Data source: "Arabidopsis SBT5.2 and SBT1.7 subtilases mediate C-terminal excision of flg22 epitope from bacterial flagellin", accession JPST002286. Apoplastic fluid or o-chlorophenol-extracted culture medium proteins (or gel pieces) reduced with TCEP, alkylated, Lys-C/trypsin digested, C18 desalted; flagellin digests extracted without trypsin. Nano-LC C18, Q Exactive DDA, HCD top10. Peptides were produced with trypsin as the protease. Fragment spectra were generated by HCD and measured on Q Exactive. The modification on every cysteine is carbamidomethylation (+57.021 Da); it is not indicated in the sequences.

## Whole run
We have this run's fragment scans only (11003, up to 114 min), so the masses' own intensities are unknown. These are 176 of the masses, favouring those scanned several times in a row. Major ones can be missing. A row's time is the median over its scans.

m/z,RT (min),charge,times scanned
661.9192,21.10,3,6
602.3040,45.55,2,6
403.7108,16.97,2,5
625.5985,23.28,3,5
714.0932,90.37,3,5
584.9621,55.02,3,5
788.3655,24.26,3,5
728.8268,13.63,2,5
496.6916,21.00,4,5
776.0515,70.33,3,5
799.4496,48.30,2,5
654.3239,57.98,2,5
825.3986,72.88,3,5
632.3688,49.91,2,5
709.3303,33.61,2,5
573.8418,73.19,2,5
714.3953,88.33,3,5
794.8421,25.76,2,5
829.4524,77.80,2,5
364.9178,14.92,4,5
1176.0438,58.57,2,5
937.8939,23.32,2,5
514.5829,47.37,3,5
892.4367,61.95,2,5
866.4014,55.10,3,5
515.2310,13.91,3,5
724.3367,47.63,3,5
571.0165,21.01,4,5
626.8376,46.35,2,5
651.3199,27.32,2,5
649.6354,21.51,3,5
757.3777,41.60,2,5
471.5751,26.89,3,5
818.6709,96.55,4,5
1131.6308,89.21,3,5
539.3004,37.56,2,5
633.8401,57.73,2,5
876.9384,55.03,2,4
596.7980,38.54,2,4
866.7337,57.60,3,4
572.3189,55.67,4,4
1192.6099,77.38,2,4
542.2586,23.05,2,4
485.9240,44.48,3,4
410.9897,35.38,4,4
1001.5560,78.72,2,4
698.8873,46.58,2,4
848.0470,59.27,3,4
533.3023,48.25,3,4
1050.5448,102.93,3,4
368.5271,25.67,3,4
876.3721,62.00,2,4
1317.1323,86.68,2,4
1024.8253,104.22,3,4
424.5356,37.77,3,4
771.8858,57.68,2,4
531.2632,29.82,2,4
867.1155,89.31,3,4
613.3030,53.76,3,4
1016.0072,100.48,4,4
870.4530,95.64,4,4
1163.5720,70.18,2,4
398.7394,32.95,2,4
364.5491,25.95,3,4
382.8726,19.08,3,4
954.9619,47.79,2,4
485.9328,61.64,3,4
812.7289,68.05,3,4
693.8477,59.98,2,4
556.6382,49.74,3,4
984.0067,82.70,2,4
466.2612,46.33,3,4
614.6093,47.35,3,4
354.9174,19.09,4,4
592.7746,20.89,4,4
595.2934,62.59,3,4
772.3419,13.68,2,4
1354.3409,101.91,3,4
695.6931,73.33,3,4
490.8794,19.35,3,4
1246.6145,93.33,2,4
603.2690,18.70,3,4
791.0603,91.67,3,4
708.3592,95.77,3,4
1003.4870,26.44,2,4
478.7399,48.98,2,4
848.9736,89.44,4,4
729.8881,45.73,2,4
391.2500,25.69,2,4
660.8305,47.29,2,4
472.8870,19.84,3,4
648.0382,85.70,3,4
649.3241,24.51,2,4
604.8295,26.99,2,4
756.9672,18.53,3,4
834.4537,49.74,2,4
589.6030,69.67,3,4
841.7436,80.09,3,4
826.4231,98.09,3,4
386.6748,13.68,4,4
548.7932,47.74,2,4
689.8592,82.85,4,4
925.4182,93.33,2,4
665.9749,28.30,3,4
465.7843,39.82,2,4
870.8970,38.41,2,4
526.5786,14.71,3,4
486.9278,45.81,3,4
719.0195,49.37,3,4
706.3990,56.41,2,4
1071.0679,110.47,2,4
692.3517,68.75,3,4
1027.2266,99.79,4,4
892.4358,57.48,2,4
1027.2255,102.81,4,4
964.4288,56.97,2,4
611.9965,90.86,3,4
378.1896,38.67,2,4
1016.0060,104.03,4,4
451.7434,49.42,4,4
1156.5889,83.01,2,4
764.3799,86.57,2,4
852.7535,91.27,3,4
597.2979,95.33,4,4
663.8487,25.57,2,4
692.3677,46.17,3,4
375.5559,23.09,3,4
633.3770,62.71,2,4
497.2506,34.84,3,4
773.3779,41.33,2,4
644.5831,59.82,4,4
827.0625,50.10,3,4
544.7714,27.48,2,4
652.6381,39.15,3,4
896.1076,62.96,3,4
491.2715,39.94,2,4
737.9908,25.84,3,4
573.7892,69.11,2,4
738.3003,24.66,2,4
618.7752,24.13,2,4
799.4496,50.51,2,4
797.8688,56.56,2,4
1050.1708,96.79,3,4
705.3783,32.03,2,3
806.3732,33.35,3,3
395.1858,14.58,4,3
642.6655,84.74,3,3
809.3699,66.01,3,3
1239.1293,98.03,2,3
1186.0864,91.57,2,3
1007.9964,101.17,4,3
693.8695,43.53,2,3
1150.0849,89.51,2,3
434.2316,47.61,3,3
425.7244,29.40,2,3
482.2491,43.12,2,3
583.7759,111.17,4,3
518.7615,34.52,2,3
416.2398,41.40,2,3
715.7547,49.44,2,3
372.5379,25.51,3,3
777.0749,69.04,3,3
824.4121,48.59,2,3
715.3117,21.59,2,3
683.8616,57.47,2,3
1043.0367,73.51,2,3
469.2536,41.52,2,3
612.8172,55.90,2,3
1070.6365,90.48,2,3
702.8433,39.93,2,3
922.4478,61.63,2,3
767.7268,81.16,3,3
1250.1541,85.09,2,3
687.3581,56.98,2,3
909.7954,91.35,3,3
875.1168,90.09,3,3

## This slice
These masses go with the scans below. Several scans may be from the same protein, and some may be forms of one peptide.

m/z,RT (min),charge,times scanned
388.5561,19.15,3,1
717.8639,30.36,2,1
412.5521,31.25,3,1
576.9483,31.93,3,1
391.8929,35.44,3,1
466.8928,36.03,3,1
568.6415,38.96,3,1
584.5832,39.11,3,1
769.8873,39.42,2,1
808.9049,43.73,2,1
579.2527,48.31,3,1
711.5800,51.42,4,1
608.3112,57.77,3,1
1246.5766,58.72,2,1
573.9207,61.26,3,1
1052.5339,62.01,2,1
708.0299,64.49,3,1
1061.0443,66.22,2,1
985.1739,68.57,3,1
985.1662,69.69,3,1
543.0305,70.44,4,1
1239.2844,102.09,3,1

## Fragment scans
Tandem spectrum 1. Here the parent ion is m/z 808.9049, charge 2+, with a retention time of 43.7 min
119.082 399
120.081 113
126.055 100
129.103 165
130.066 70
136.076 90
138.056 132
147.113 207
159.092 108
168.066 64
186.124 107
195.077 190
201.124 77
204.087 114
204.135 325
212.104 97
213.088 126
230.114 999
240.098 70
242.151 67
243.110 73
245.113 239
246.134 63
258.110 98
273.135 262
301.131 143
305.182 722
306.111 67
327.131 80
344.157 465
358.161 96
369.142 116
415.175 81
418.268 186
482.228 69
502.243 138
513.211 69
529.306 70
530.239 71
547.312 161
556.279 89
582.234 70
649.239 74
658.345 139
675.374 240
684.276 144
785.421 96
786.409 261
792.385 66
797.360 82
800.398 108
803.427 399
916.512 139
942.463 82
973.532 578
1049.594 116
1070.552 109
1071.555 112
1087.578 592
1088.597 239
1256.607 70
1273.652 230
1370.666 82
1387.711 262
Matched peaks: 147.113 -> y1 +K; 204.135 -> y2 +G; 305.182 -> y3 +T; 418.268 -> y4 +I; 547.312 -> y5 +E; 675.374 -> y6 +Q; 803.427 -> y7 +Q; 916.512 -> y8 +I; 973.532 -> y9 +G; 1087.578 -> y10 +N; 1273.652 -> y11 +W; 1387.711 -> y12 +N; 230.114 -> b2 +TQ; 344.157 -> b3 +N; 530.239 -> b4 +W; 129.103 -> y1-H2O; 186.124 -> y2-H2O; 529.306 -> y5-H2O; 658.345 -> y6-NH3; 785.421 -> y7-H2O; 786.409 -> y7-NH3; 1070.552 -> y10-NH3; 1370.666 -> y12-NH3; 212.104 -> b2-H2O; 213.088 -> b2-NH3; 327.131 -> b3-NH3; 513.211 -> b4-NH3; 684.276 -> b6-NH3; 797.360 -> b7-NH3; 502.243 -> a4; 800.398 -> precursor-NH3(2+); 240.098 -> internal QE-H2O; 242.151 -> internal IQ; 243.110 -> internal QN; 258.110 -> internal QE; 273.135 -> internal NW-CO; 301.131 -> internal NW; 415.175 -> internal NWN; 159.092 -> imm(W); 1071.555 -> y10-NH3 13C
Best hit: TQNWNGIQQEITGK 0.99

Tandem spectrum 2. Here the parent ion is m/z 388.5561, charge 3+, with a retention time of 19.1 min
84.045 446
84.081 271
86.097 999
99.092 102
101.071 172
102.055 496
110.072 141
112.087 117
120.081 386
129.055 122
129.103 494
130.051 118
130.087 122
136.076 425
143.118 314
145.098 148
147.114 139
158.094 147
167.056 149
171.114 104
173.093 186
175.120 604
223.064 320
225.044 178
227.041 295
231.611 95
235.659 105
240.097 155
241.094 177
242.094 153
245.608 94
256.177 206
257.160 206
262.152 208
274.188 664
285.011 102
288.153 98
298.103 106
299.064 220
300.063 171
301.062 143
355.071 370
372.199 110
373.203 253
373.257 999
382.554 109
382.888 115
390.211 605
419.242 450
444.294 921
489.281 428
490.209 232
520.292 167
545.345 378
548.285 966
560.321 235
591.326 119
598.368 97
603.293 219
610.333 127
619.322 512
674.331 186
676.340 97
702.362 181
Matched peaks: 175.120 -> y1 +R; 274.188 -> y2 +V; 373.257 -> y3 +V; 444.294 -> y4 +A; 545.345 -> y5 +T; 256.177 -> b2 +RV; 419.242 -> b3 +Y; 548.285 -> b4 +E; 619.322 -> b5 +A; 158.094 -> y1-NH3; 257.160 -> y2-NH3; 598.368 -> y6-H2O; 702.362 -> b6-H2O; 520.292 -> a4; 591.326 -> a5; 382.554 -> precursor-H2O(3+); 84.045 -> imm(E-H2O); 102.055 -> imm(E); 112.087 -> imm(R-NH3); 136.076 -> imm(Y); 382.888 -> precursor-H2O(3+) 13C
Best hit: RVYEATAVVR 0.99

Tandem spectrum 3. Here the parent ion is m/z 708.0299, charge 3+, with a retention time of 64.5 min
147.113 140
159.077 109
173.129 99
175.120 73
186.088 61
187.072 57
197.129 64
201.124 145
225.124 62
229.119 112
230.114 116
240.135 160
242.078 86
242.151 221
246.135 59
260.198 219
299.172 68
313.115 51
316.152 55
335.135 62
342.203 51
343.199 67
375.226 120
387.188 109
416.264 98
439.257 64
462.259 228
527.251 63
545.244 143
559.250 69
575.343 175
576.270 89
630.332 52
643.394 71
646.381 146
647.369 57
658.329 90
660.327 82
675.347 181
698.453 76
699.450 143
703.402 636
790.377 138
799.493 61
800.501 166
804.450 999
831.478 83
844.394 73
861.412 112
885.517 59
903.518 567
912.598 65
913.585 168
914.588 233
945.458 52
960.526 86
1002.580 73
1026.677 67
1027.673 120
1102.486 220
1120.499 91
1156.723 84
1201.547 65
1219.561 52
Matched peaks: 147.113 -> y1 +K; 260.198 -> y2 +L; 375.226 -> y3 +D; 462.259 -> y4 +S; 575.343 -> y5 +L; 646.381 -> y6 +A; 703.402 -> y7 +G; 804.450 -> y8 +T; 903.518 -> y9 +V; 1002.580 -> y10 +V; 242.151 -> b2 +LQ; 299.172 -> b3 +G; 675.347 -> b6 +YNV; 790.377 -> b7 +D; 861.412 -> b8 +A; 1120.499 -> b11 +N(+0.98)GS; 1219.561 -> b12 +V; 343.199 -> y7-H2O(2+); 885.517 -> y9-H2O; 225.124 -> b2-NH3; 559.250 -> b5-NH3; 658.329 -> b6-NH3; 844.394 -> b8-NH3; 1102.486 -> b11-H2O; 1201.547 -> b12-H2O; 159.077 -> internal TG; 173.129 -> internal VT-CO; 186.088 -> internal QG; 187.072 -> internal DA; 201.124 -> internal VT; 229.119 -> internal DL; 230.114 -> internal TGA; 316.152 -> internal LSD; 335.135 -> internal GYN; 387.188 -> internal ALSD
Best hit: LQGYNVDAN(+0.98)GSVVTGALSDLK 0.95

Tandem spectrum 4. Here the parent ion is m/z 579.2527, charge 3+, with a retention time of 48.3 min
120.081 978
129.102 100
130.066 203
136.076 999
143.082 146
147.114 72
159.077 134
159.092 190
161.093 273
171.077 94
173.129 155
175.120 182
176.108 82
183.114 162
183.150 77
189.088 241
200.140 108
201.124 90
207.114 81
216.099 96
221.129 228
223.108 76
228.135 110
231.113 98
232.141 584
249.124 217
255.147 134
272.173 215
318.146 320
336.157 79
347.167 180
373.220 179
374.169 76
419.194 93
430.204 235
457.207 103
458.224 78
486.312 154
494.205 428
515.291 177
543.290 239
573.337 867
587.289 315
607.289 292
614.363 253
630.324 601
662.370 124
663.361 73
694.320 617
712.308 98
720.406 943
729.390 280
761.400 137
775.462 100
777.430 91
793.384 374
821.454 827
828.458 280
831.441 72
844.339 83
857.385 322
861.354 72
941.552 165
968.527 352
Matched peaks: 175.120 -> y1 +R; 232.141 -> y2 +G; 347.167 -> y3 +D; 494.205 -> y4 +M(+15.99); 607.289 -> y5 +L; 694.320 -> y6 +S; 857.385 -> y7 +Y; 159.077 -> b2 +TG; 374.169 -> b4 +TN; 430.204 -> y4-CH4SO; 543.290 -> y5-CH4SO; 630.324 -> y6-CH4SO; 793.384 -> y7-CH4SO; 457.207 -> b5-H2O; 861.354 -> b8-H2O; 136.076 -> imm(Y); 159.092 -> imm(W)
Best hit: TGTNTWSMYSLM(+15.99)DGR 0.99

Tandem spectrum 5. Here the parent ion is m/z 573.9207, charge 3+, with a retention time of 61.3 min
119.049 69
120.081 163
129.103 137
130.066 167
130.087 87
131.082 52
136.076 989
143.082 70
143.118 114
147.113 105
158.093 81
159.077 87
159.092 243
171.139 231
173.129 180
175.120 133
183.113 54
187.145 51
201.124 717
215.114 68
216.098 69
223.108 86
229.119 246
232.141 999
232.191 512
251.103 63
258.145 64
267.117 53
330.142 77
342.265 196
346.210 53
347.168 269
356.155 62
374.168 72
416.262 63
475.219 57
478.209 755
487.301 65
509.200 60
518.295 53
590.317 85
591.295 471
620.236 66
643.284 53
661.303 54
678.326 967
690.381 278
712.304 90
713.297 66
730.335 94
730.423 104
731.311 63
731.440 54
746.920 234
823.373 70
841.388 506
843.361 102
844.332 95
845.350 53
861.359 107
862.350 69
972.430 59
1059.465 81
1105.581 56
Compared with scan 4, this peptide measures about 16.00 Da lighter. Recurring here: scan 4's b2, b4, y1, y2 and y3. Shifted by that mass: that scan's y4 to 478.209, y5 to 591.295, y6 to 678.326, y7 to 841.388.
Matched peaks: 175.120 -> y1 +R; 232.141 -> y2 +G; 347.168 -> y3 +D; 478.209 -> y4 +M; 591.295 -> y5 +L; 678.326 -> y6 +S; 841.388 -> y7 +Y; 972.430 -> y8 +M; 1059.465 -> y9 +S; 159.077 -> b2 +TG; 374.168 -> b4 +TN; 475.219 -> b5 +T; 158.093 -> y1-NH3; 215.114 -> y2-NH3; 330.142 -> y3-NH3; 823.373 -> y7-H2O; 356.155 -> b4-H2O; 643.284 -> b6-H2O; 861.359 -> b8-H2O; 862.350 -> b8-NH3; 131.082 -> a2; 173.129 -> internal SL-CO; 183.113 -> internal SL-H2O; 201.124 -> internal SL; 216.098 -> internal TN; 223.108 -> internal YS-CO; 251.103 -> internal YS; 136.076 -> imm(Y); 159.092 -> imm(W)
Best hit: TGTNTWSMYSLMDGR 0.99

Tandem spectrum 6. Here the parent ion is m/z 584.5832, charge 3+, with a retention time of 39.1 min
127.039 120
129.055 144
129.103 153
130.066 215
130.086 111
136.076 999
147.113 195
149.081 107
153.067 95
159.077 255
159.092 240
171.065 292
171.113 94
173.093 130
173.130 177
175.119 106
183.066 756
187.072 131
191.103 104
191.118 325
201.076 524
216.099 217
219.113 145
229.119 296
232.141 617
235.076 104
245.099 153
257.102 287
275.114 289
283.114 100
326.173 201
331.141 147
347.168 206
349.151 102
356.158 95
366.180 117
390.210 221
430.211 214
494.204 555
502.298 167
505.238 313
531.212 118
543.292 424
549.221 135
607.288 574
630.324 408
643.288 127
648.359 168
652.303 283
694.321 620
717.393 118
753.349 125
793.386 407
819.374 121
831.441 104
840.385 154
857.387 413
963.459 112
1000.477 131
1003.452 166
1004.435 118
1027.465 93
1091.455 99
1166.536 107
Against scan 4, the neutral mass is about 15.99 Da heavier. Shared peaks include that scan's b2, y1, y2, y3, y4, y5, y6 and y7.
Matched peaks: 175.119 -> y1 +R; 232.141 -> y2 +G; 347.168 -> y3 +D; 494.204 -> y4 +M(+15.99); 607.288 -> y5 +L; 694.321 -> y6 +S; 857.387 -> y7 +Y; 1091.455 -> y9 +SM(+15.99); 159.077 -> b2 +TG; 543.292 -> y5-CH4SO; 630.324 -> y6-CH4SO; 793.386 -> y7-CH4SO; 356.158 -> b4-H2O; 643.288 -> b6-H2O; 136.076 -> imm(Y); 159.092 -> imm(W)
Best hit: TGTNTWSM(+15.99)YSLM(+15.99)DGR 0.99

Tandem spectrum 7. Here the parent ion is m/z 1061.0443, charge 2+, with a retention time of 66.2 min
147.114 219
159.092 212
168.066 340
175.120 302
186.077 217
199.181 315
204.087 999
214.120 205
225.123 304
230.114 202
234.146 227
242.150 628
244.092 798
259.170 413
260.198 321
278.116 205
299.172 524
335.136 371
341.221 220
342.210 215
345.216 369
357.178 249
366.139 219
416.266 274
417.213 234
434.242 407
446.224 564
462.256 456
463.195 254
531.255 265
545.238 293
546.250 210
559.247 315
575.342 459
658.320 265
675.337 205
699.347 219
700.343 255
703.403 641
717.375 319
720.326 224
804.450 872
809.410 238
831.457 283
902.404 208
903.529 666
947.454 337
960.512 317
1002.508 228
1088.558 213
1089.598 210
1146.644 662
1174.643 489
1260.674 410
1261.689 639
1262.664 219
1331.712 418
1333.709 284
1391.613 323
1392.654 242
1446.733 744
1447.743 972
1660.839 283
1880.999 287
Against scan 3, the neutral mass is about 0.99 Da lighter. The peaks in common include that scan's b6, y1, y2, y4, y5, y7, y8 and y9.
Matched peaks: 147.114 -> y1 +K; 260.198 -> y2 +L; 462.256 -> y4 +SD; 575.342 -> y5 +L; 703.403 -> y7 +GA; 804.450 -> y8 +T; 903.529 -> y9 +V; 1089.598 -> y11 +SV; 1146.644 -> y12 +G; 1260.674 -> y13 +N; 1331.712 -> y14 +A; 1446.733 -> y15 +D; 242.150 -> b2 +LQ; 299.172 -> b3 +G; 675.337 -> b6 +YNV; 225.123 -> b2-NH3; 559.247 -> b5-NH3; 658.320 -> b6-NH3; 230.114 -> internal TGA; 335.136 -> internal GYN; 463.195 -> internal QGYN; 1447.743 -> y15 13C
Best hit: LQGYNVDANGSVVTGALSDLK 0.99

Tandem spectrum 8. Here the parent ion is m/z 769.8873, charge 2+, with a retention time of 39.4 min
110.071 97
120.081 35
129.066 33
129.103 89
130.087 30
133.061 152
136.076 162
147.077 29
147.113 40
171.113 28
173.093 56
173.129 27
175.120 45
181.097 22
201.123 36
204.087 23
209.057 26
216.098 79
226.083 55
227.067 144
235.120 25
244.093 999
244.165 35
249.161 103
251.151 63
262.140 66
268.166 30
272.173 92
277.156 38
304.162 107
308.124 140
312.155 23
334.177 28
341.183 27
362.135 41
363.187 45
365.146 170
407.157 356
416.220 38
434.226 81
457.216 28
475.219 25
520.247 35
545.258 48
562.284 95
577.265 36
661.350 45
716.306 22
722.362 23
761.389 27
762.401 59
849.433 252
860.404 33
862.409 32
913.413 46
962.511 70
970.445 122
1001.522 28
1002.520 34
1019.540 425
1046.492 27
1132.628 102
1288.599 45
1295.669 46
Matched peaks: 147.113 -> y1 +K; 262.140 -> y2 +D; 363.187 -> y3 +T; 434.226 -> y4 +A; 562.284 -> y5 +Q; 661.350 -> y6 +V; 762.401 -> y7 +T; 849.433 -> y8 +S; 962.511 -> y9 +I; 1019.540 -> y10 +G; 1132.628 -> y11 +I; 1295.669 -> y12 +Y; 244.093 -> b2 +DQ; 407.157 -> b3 +Y; 520.247 -> b4 +I; 577.265 -> b5 +G; 129.103 -> y1-H2O; 130.087 -> y1-NH3; 416.220 -> y4-H2O; 545.258 -> y5-NH3; 1001.522 -> y10-H2O; 1002.520 -> y10-NH3; 226.083 -> b2-H2O; 227.067 -> b2-NH3; 860.404 -> b8-H2O; 216.098 -> a2; 171.113 -> internal IG; 173.093 -> internal AT; 173.129 -> internal IS-CO; 201.123 -> internal IS; 249.161 -> internal YI-CO; 277.156 -> internal YI; 334.177 -> internal YIG; 136.076 -> imm(Y)
Best hit: DQYIGISTVQATDK 0.99

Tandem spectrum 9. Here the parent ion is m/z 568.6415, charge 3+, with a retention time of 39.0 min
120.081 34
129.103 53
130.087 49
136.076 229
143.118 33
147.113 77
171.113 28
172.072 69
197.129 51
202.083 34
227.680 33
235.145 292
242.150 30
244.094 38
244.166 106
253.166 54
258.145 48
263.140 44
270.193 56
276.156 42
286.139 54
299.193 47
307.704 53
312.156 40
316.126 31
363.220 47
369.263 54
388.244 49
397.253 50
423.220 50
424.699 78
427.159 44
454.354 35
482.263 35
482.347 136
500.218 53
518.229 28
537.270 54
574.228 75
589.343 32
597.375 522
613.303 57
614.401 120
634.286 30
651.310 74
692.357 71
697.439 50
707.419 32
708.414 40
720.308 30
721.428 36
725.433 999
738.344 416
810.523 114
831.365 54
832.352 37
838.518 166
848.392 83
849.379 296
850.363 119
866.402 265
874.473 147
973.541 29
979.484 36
Matched peaks: 147.113 -> y1 +K; 276.156 -> y2 +E; 537.270 -> y4 +NF; 651.310 -> y5 +N; 738.344 -> y6 +S; 866.402 -> y7 +Q; 979.484 -> y8 +I; 270.193 -> b2 +LR; 369.263 -> b3 +V; 482.347 -> b4 +I; 597.375 -> b5 +D; 299.193 -> b5(2+); 725.433 -> b6 +Q; 363.220 -> b6(2+); 838.518 -> b7 +I; 129.103 -> y1-H2O; 130.087 -> y1-NH3; 258.145 -> y2-H2O; 634.286 -> y5-NH3; 848.392 -> y7-H2O; 849.379 -> y7-NH3; 424.699 -> y7-H2O(2+); 253.166 -> b2-NH3; 707.419 -> b6-H2O; 454.354 -> a4; 697.439 -> a6; 810.523 -> a7; 202.083 -> internal SN; 242.150 -> internal QI; 244.094 -> internal DQ; 316.126 -> internal SNN; 120.081 -> imm(F)
Best hit: LRVIDQIQSNNFEK 0.99

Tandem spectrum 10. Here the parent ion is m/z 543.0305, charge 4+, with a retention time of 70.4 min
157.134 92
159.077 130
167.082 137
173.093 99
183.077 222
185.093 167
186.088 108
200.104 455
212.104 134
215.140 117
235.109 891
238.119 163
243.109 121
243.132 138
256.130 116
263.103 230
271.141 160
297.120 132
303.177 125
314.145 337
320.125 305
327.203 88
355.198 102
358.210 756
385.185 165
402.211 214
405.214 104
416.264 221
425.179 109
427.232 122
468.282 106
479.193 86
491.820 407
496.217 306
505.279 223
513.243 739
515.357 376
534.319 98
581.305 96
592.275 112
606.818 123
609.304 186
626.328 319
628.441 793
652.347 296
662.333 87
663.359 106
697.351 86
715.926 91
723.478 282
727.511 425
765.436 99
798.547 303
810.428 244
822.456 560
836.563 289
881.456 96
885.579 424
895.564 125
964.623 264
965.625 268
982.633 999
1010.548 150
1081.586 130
Matched peaks: 534.319 -> y4; 663.359 -> y5 +E; 810.428 -> y6 +F; 1010.548 -> y8 +SL; 1081.586 -> y9 +A; 606.818 -> y10(2+) +M; 662.333 -> y11-H2O(2+); 626.328 -> b7-H2O; 697.351 -> b8-H2O
Best hit: GAETALTALEMASLFEHHLK 0.90

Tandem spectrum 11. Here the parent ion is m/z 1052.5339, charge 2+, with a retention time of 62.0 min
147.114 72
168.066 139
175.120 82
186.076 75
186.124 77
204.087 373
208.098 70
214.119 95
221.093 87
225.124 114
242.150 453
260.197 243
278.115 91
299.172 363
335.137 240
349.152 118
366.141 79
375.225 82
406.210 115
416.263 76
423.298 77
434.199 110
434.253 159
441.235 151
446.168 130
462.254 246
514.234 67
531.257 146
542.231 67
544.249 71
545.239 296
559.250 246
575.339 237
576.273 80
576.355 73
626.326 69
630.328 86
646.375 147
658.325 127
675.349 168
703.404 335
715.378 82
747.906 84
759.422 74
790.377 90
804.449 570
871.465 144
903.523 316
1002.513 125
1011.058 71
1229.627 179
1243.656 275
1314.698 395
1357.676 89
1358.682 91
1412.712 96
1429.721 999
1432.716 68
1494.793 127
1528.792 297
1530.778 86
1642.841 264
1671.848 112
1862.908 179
Relative to scan 7, this peptide measures about 17.02 Da lighter. The peaks in common include scan 7's b6, y1, y2, y4, y5, y7, y8 and y9. Shifted by that mass: that scan's y13 to 1243.656, y14 to 1314.698, y15 to 1429.721.
Matched peaks: 147.114 -> y1 +K; 260.197 -> y2 +L; 375.225 -> y3 +D; 462.254 -> y4 +S; 575.339 -> y5 +L; 646.375 -> y6 +A; 703.404 -> y7 +G; 804.449 -> y8 +T; 903.523 -> y9 +V; 1243.656 -> y13; 1314.698 -> y14 +A; 1429.721 -> y15 +D; 1528.792 -> y16 +V; 1642.841 -> y17 +N; 1862.908 -> y19 +GY; 242.150 -> b2 +LQ; 299.172 -> b3 +G; 576.273 -> b5 +YN; 675.349 -> b6 +V; 790.377 -> b7 +D; 1412.712 -> y15-NH3; 225.124 -> b2-NH3; 559.250 -> b5-NH3; 658.325 -> b6-NH3; 186.124 -> internal NV-CO; 214.119 -> internal NV; 221.093 -> internal GY; 278.115 -> internal YN; 335.137 -> internal GYN; 349.152 -> internal QGY
Best hit: LQGYNVDAN(-17.03)GSVVTGALSDLK 0.70

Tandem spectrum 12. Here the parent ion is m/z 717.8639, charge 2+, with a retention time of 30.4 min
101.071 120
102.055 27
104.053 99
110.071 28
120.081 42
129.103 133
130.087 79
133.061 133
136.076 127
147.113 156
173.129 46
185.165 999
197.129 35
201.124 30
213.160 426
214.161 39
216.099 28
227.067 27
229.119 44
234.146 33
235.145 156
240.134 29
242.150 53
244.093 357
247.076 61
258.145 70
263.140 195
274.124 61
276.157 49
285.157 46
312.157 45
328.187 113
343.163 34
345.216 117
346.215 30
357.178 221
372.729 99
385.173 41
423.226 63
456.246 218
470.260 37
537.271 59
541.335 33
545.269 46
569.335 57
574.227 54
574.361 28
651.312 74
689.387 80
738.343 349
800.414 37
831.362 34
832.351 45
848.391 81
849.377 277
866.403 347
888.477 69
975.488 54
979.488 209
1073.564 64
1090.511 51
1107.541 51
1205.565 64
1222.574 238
Relative to scan 9, this peptide measures about 269.19 Da lighter. Shared peaks include that scan's y1, y2, y4, y5, y6, y7 and y8. Moved by the same mass: scan 9's b4 to 213.160 (b2 here), b5 to 328.187 (b3 here), b6 to 456.246 (b4 here), b7 to 569.335 (b5 here).
Matched peaks: 147.113 -> y1 +K; 276.157 -> y2 +E; 423.226 -> y3 +F; 537.271 -> y4 +N; 651.312 -> y5 +N; 738.343 -> y6 +S; 866.403 -> y7 +Q; 979.488 -> y8 +I; 1107.541 -> y9 +Q; 1222.574 -> y10 +D; 213.160 -> b2 +VI; 328.187 -> b3 +D; 456.246 -> b4 +Q; 569.335 -> b5 +I; 129.103 -> y1-H2O; 130.087 -> y1-NH3; 258.145 -> y2-H2O; 848.391 -> y7-H2O; 849.377 -> y7-NH3; 1090.511 -> y9-NH3; 545.269 -> y9-H2O(2+); 185.165 -> a2; 541.335 -> a5; 201.124 -> internal ID-CO; 216.099 -> internal QS; 229.119 -> internal ID; 242.150 -> internal QI; 244.093 -> internal DQ; 357.178 -> internal IDQ; 470.260 -> internal IDQI; 101.071 -> imm(Q); 102.055 -> imm(E); 120.081 -> imm(F)
Best hit: VIDQIQSNNFEK 0.99

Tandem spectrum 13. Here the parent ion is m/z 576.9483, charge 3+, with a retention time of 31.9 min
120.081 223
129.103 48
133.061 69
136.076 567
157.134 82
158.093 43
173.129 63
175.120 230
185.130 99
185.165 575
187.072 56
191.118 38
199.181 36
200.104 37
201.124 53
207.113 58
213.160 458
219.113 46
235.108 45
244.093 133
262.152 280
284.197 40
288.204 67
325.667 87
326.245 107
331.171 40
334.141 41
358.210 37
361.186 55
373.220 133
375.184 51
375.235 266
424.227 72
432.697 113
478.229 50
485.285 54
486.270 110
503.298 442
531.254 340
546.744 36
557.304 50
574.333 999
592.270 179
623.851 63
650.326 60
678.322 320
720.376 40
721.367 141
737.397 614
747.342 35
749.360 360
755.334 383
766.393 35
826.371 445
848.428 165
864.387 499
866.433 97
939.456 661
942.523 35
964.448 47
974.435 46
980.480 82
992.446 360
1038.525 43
Matched peaks: 175.120 -> y1 +R; 288.204 -> y2 +I; 375.235 -> y3 +S; 503.298 -> y4 +Q; 574.333 -> y5 +A; 737.397 -> y6 +Y; 980.480 -> y8 +DQ; 331.171 -> b3 +SSR; 531.254 -> b5 +AE; 678.322 -> b6 +F; 749.360 -> b7 +A; 375.184 -> b7(2+); 864.387 -> b8 +D; 432.697 -> b8(2+); 992.446 -> b9 +Q; 158.093 -> y1-NH3; 358.210 -> y3-NH3; 485.285 -> y4-H2O; 486.270 -> y4-NH3; 557.304 -> y5-NH3; 720.376 -> y6-NH3; 848.428 -> y7-NH3; 424.227 -> y7-H2O(2+); 974.435 -> b9-H2O; 650.326 -> a6; 721.367 -> a7; 964.448 -> a9; 173.129 -> internal SI-CO; 187.072 -> internal AD; 191.118 -> internal FA-CO; 200.104 -> internal AQ; 201.124 -> internal SI; 207.113 -> internal YA-CO; 219.113 -> internal FA; 235.108 -> internal YA; 244.093 -> internal DQ; 334.141 -> internal FAD; 120.081 -> imm(F); 136.076 -> imm(Y)
Best hit: SSRAEFADQYAQSIR 0.99

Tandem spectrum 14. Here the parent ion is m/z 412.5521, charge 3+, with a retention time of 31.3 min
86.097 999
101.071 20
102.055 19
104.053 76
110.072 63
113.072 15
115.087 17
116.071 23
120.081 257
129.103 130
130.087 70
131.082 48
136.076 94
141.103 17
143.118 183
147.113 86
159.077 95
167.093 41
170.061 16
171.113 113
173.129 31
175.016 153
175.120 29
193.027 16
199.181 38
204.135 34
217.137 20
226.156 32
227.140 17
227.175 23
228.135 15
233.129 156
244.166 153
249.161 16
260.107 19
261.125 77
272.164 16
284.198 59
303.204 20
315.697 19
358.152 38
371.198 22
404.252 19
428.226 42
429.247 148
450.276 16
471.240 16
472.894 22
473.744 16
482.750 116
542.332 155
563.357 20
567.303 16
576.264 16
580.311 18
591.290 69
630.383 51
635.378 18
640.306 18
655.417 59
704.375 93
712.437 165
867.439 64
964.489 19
Matched peaks: -
Best hit: unknown
Part of the spectrum fits: LGLLGQPK (2+), giving 147.113 -> y1; 171.113 -> b2; 244.166 -> y2; 284.198 -> b3; 429.247 -> y4; 542.332 -> y5; 655.417 -> y6; 712.437 -> y7

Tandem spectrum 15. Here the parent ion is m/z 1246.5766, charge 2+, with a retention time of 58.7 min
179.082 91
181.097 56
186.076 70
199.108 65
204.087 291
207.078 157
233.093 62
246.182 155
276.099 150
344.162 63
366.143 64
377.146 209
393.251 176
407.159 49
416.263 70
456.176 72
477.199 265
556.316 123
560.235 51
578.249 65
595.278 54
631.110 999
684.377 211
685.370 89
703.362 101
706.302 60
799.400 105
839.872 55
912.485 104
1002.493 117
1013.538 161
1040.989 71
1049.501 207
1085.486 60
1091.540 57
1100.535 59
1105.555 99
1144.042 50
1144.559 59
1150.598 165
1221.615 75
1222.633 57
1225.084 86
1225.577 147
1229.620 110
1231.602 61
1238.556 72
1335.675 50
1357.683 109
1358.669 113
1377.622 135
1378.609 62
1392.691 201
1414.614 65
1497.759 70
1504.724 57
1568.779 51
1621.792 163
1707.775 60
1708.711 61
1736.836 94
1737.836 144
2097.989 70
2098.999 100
Matched peaks: -
Best hit: unidentified

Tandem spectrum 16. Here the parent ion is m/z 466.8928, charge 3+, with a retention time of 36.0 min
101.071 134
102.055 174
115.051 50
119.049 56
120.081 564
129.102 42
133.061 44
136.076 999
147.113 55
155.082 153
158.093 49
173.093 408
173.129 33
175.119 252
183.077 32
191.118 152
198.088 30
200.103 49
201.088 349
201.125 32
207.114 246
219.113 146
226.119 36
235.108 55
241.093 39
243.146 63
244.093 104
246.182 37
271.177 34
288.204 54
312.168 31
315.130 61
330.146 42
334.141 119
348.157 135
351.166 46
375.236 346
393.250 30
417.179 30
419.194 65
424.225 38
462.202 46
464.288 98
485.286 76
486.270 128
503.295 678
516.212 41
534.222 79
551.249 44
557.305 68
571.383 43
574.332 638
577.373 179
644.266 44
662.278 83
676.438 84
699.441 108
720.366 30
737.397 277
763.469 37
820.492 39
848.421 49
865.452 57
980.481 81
Against scan 13, the neutral mass is about 330.17 Da lighter. Recurring here: that scan's y1, y2, y3, y4, y5, y6 and y8. Moved by the same mass: scan 13's b5 to 201.088 (b2 here), b6 to 348.157 (b3 here), b7 to 419.194 (b4 here), b8 to 534.222 (b5 here), b9 to 662.278 (b6 here).
Matched peaks: 175.119 -> y1 +R; 288.204 -> y2 +I; 375.236 -> y3 +S; 503.295 -> y4 +Q; 574.332 -> y5 +A; 737.397 -> y6 +Y; 865.452 -> y7 +Q; 980.481 -> y8 +D; 201.088 -> b2 +AE; 348.157 -> b3 +F; 419.194 -> b4 +A; 534.222 -> b5 +D; 662.278 -> b6 +Q; 158.093 -> y1-NH3; 271.177 -> y2-NH3; 485.286 -> y4-H2O; 486.270 -> y4-NH3; 243.146 -> y4-H2O(2+); 557.305 -> y5-NH3; 720.366 -> y6-NH3; 848.421 -> y7-NH3; 424.225 -> y7-H2O(2+); 183.077 -> b2-H2O; 330.146 -> b3-H2O; 516.212 -> b5-H2O; 644.266 -> b6-H2O; 173.093 -> a2; 173.129 -> internal SI-CO; 191.118 -> internal FA-CO; 200.103 -> internal AQ; 201.125 -> internal SI; 207.114 -> internal YA-CO; 219.113 -> internal FA; 235.108 -> internal YA; 244.093 -> internal DQ; 315.130 -> internal ADQ; 334.141 -> internal FAD; 462.202 -> internal FADQ; 101.071 -> imm(Q); 102.055 -> imm(E); 120.081 -> imm(F); 136.076 -> imm(Y)
Best hit: AEFADQYAQSIR 0.99
Further peaks fit a co-eluting peptide: GGGSVIAFVK (2+), giving 115.051 -> b2; 147.113 -> y1; 246.182 -> y2; 393.250 -> y3; 464.288 -> y4; 577.373 -> y5; 676.438 -> y6; 763.469 -> y7; 820.492 -> y8

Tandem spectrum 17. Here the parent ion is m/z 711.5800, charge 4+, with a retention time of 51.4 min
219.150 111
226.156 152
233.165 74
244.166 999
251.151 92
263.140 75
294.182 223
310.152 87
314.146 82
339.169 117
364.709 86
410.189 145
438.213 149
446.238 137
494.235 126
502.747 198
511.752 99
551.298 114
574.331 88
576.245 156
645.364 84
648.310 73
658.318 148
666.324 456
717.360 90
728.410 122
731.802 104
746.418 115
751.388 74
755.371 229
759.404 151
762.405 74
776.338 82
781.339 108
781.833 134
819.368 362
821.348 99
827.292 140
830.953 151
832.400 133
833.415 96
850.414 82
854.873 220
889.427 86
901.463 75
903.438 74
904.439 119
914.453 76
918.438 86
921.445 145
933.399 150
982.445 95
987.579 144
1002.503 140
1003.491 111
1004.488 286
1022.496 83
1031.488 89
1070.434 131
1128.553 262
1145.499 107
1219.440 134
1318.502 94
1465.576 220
Matched peaks: 244.166 -> y2 +PK; 576.245 -> y5 +GCD; 933.399 -> y8 +IED; 731.802 -> y12(2+); 781.339 -> y13(2+) +V; 854.873 -> y14(2+) +F; 310.152 -> b3 +TAH; 438.213 -> b4 +Q; 551.298 -> b5 +L; 666.324 -> b6 +D; 850.414 -> b8 +PS; 921.445 -> b9 +A; 1022.496 -> b10 +T; 511.752 -> b10(2+); 226.156 -> y2-H2O; 648.310 -> b6-H2O; 832.400 -> b8-H2O; 903.438 -> b9-H2O; 1004.488 -> b10-H2O; 502.747 -> b10-H2O(2+); 1003.491 -> b18-H2O(2+); 251.151 -> internal HI; 494.235 -> internal HQLD; 781.833 -> y13(2+) 13C
Best hit: TAHQLDPSATLFVNDYHIEDGCDPK 0.99

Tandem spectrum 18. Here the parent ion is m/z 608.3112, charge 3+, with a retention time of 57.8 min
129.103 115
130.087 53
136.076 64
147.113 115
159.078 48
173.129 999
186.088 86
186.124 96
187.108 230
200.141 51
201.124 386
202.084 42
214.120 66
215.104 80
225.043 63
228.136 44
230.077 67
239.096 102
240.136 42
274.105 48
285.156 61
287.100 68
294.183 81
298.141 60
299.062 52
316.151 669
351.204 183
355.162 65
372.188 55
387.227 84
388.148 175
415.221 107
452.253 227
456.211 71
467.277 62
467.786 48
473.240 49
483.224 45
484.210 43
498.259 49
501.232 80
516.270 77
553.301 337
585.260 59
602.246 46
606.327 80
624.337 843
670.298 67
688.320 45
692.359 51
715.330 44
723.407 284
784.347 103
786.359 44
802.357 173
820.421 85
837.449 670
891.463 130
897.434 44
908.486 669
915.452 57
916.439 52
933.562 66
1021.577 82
Matched peaks: 147.113 -> y1 +K; 294.183 -> y2 +F; 351.204 -> y3 +G; 452.253 -> y4 +T; 553.301 -> y5 +T; 624.337 -> y6 +A; 723.407 -> y7 +V; 837.449 -> y8 +N; 908.486 -> y9 +A; 1021.577 -> y10 +I; 201.124 -> b2 +SL; 316.151 -> b3 +D; 415.221 -> b4 +V; 516.270 -> b5 +T; 688.320 -> b7 +GN(+0.98); 802.357 -> b8 +N; 915.452 -> b9 +I; 129.103 -> y1-H2O; 130.087 -> y1-NH3; 606.327 -> y6-H2O; 820.421 -> y8-NH3; 891.463 -> y9-NH3; 298.141 -> b3-H2O; 498.259 -> b5-H2O; 784.347 -> b8-H2O; 897.434 -> b9-H2O; 173.129 -> a2; 387.227 -> a4; 159.078 -> internal TG; 186.088 -> internal AN; 186.124 -> internal NV-CO; 187.108 -> internal DV-CO; 200.141 -> internal NI-CO; 202.084 -> internal N(+0.98)N-CO; 214.120 -> internal NV; 215.104 -> internal DV; 228.136 -> internal NI; 230.077 -> internal N(+0.98)N; 274.105 -> internal TGN(+0.98); 285.156 -> internal ANV; 287.100 -> internal GN(+0.98)N; 388.148 -> internal TGN(+0.98)N
Best hit: SLDVTGN(+0.98)NIANVATTGFK 0.85; else SLDVTGNN(+0.98)IANVATTGFK 0.10

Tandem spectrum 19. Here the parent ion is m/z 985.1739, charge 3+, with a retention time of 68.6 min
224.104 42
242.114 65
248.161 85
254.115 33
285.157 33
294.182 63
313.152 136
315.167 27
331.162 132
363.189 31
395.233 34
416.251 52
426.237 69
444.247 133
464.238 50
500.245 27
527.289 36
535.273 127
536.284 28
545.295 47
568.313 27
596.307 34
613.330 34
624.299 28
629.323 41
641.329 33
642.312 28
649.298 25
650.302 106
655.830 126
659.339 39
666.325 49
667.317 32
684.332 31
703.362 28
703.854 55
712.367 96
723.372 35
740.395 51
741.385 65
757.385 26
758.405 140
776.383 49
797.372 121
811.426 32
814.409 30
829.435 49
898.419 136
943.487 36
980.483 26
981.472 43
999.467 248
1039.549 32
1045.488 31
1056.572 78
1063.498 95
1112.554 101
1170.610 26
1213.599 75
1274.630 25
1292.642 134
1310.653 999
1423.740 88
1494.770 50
Matched peaks: 248.161 -> y2 +TK; 363.189 -> y3 +D; 464.238 -> y4 +T; 535.273 -> y5 +A; 650.302 -> y6 +D; 797.372 -> y7 +F; 898.419 -> y8 +T; 999.467 -> y9 +T; 1112.554 -> y10 +L; 1213.599 -> y11 +T; 1310.653 -> y12 +P; 655.830 -> y12(2+); 1423.740 -> y13 +L; 712.367 -> y13(2+); 1494.770 -> y14 +A; 331.162 -> b4; 444.247 -> b5 +I; 545.295 -> b6 +T; 659.339 -> b7 +N; 758.405 -> b8 +V; 943.487 -> b10 +AN; 1056.572 -> b11 +L; 1170.610 -> b12 +N; 1292.642 -> y12-H2O; 703.362 -> y13-H2O(2+); 703.854 -> y13-NH3(2+); 242.114 -> b3-H2O; 313.152 -> b4-H2O; 426.237 -> b5-H2O; 527.289 -> b6-H2O; 641.329 -> b7-H2O; 642.312 -> b7-NH3; 740.395 -> b8-H2O; 741.385 -> b8-NH3; 1039.549 -> b11-NH3; 416.251 -> a5; 285.157 -> internal NVA; 315.167 -> internal TNV
Best hit: ATSAITNVANLNSTTALPTLTTFDATDTK 0.99

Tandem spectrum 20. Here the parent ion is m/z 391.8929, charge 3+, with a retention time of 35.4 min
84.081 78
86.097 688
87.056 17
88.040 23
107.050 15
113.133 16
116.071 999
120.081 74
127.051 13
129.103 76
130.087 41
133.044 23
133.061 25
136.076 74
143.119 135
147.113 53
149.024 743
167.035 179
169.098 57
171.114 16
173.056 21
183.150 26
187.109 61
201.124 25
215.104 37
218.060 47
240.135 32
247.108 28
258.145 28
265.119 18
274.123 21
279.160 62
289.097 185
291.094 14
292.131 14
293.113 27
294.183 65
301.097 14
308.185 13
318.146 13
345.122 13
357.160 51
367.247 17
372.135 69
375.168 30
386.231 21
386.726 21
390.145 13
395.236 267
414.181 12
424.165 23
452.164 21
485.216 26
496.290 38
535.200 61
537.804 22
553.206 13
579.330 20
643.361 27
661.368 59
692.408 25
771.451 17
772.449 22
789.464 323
Matched peaks: 147.113 -> y1 +K; 294.183 -> y2 +F; 579.330 -> y4 +RE; 692.408 -> y5 +I; 789.464 -> y6 +P; 395.236 -> y6(2+); 537.804 -> y9(2+) +DGI; 215.104 -> b2 +VD; 129.103 -> y1-H2O; 130.087 -> y1-NH3; 771.451 -> y6-H2O; 386.231 -> y6-H2O(2+); 386.726 -> y6-NH3(2+); 187.109 -> a2; 367.247 -> internal PIR; 496.290 -> internal PIRE; 643.361 -> internal PIREF; 84.081 -> imm(K-NH3); 86.097 -> imm(L/I); 88.040 -> imm(D); 120.081 -> imm(F)
Best hit: VDGIPIREFK 0.99

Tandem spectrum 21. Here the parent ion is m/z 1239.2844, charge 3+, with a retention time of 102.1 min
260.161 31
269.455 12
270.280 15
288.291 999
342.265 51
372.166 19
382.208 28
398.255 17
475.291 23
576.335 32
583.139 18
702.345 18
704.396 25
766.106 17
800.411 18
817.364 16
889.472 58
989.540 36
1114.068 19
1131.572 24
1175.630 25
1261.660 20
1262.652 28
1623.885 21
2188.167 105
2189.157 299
Matched peaks: 475.291 -> y5; 576.335 -> y6 +T; 704.396 -> y8 +GA; 889.472 -> y10 +AN; 1261.660 -> y13 +SWV; 1131.572 -> y24(2+)
Best hit: FNTDGTFTVANWVPGVQTGTGTTTSWVANGATGASIK picked at isotope +1 0.50

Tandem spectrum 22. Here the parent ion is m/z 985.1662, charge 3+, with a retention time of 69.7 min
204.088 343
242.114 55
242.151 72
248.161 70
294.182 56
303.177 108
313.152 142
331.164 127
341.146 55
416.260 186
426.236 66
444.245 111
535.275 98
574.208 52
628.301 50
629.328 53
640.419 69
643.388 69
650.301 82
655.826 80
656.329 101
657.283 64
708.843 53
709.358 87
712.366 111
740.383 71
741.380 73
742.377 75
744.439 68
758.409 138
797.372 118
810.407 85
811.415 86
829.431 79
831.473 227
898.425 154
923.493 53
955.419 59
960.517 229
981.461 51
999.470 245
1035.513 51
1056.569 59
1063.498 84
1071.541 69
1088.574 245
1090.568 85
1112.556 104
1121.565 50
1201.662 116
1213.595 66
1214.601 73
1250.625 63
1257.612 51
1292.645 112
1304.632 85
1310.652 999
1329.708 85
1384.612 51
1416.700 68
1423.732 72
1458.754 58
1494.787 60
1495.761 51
The same precursor as scan 19. Shared peaks include scan 19's y9, y10, y11, y12, y12(2+), y13, y13(2+) and y14.
Matched peaks: 248.161 -> y2 +TK; 535.275 -> y5 +ATD; 650.301 -> y6 +D; 797.372 -> y7 +F; 898.425 -> y8 +T; 999.470 -> y9 +T; 1112.556 -> y10 +L; 1213.595 -> y11 +T; 1310.652 -> y12 +P; 655.826 -> y12(2+); 1423.732 -> y13 +L; 712.366 -> y13(2+); 1494.787 -> y14 +A; 331.164 -> b4; 444.245 -> b5 +I; 758.409 -> b8 +TNV; 829.431 -> b9 +A; 1056.569 -> b11 +NL; 981.461 -> y9-H2O; 1292.645 -> y12-H2O; 242.114 -> b3-H2O; 313.152 -> b4-H2O; 426.236 -> b5-H2O; 740.383 -> b8-H2O; 741.380 -> b8-NH3; 811.415 -> b9-H2O; 656.329 -> y12(2+) 13C; 1214.601 -> y11 13C
Best hit: ATSAITNVANLNSTTALPTLTTFDATDTK 0.90

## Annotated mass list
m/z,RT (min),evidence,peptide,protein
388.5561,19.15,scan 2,RVYEATAVVR,hypothetical protein (A0A7G2E300)
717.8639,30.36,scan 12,VIDQIQSNNFEK,MATH domain-containing protein (A0A654EPE4)
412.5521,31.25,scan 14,unknown,-
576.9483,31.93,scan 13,SSRAEFADQYAQSIR,flgE-1
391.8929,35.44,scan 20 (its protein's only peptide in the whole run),VDGIPIREFK,XTH17 (or a close relative) (rests on one peptide)
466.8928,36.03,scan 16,AEFADQYAQSIR,flgE-1
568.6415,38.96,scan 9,LRVIDQIQSNNFEK,MATH domain-containing protein (A0A654EPE4)
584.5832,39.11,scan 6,TGTNTWSM(+15.99)YSLM(+15.99)DGR,flgE-1
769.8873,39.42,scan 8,DQYIGISTVQATDK,hypothetical protein (A0A7G2E300)
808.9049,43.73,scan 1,TQNWNGIQQEITGK,hypothetical protein (A0A7G2E300)
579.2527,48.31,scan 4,TGTNTWSMYSLM(+15.99)DGR,flgE-1
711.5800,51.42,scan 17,TAHQLDPSATLFVNDYHIEDGCDPK,hypothetical protein (A0A7G2E300)
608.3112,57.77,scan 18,SLDVTGN(+0.98)NIANVATTGFK (site uncertain),flgE-1
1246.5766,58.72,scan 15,unknown,-
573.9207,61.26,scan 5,TGTNTWSMYSLMDGR,flgE-1
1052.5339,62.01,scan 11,LQGYNVDAN(-17.03)GSVVTGALSDLK (uncertain),"flgE-1, if the peptide is right"
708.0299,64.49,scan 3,LQGYNVDAN(+0.98)GSVVTGALSDLK,flgE-1
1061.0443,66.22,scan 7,LQGYNVDANGSVVTGALSDLK,flgE-1
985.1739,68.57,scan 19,ATSAITNVANLNSTTALPTLTTFDATDTK,flgE-1
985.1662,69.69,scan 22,ATSAITNVANLNSTTALPTLTTFDATDTK,flgE-1
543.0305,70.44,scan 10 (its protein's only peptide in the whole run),GAETALTALEMASLFEHHLK,At2g44050 (rests on one peptide)
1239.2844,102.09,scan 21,FNTDGTFTVANWVPGVQTGTGTTTSWVANGATGASIK picked at isotope +1 (uncertain),"flgE-1, if the peptide is right"

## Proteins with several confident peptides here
- Scans 1, 2, 8 and 17: 4 peptides of hypothetical protein (AT9943_LOCUS4162, A0A7G2E300, Arabidopsis thaliana). These scans cover residues 245-258, 263-272, 296-309 and 712-736 of its 1150 residues.
- Scans 3, 4, 5, 6, 7, 13, 16, 18, 19 and 22: 6 peptides of Flagellar hook protein FlgE (flgE-1, Q885A0, Pseudomonas syringae). These scans cover residues 16-48, 124-144, 154-182 and 209-223 of its 441 residues. Scans 11 and 21 may belong here too.
- Scans 9 and 12: 2 peptides of MATH domain-containing protein (At1g58270, A0A654EPE4, Arabidopsis thaliana). These scans cover residues 317-330 of its 396 residues.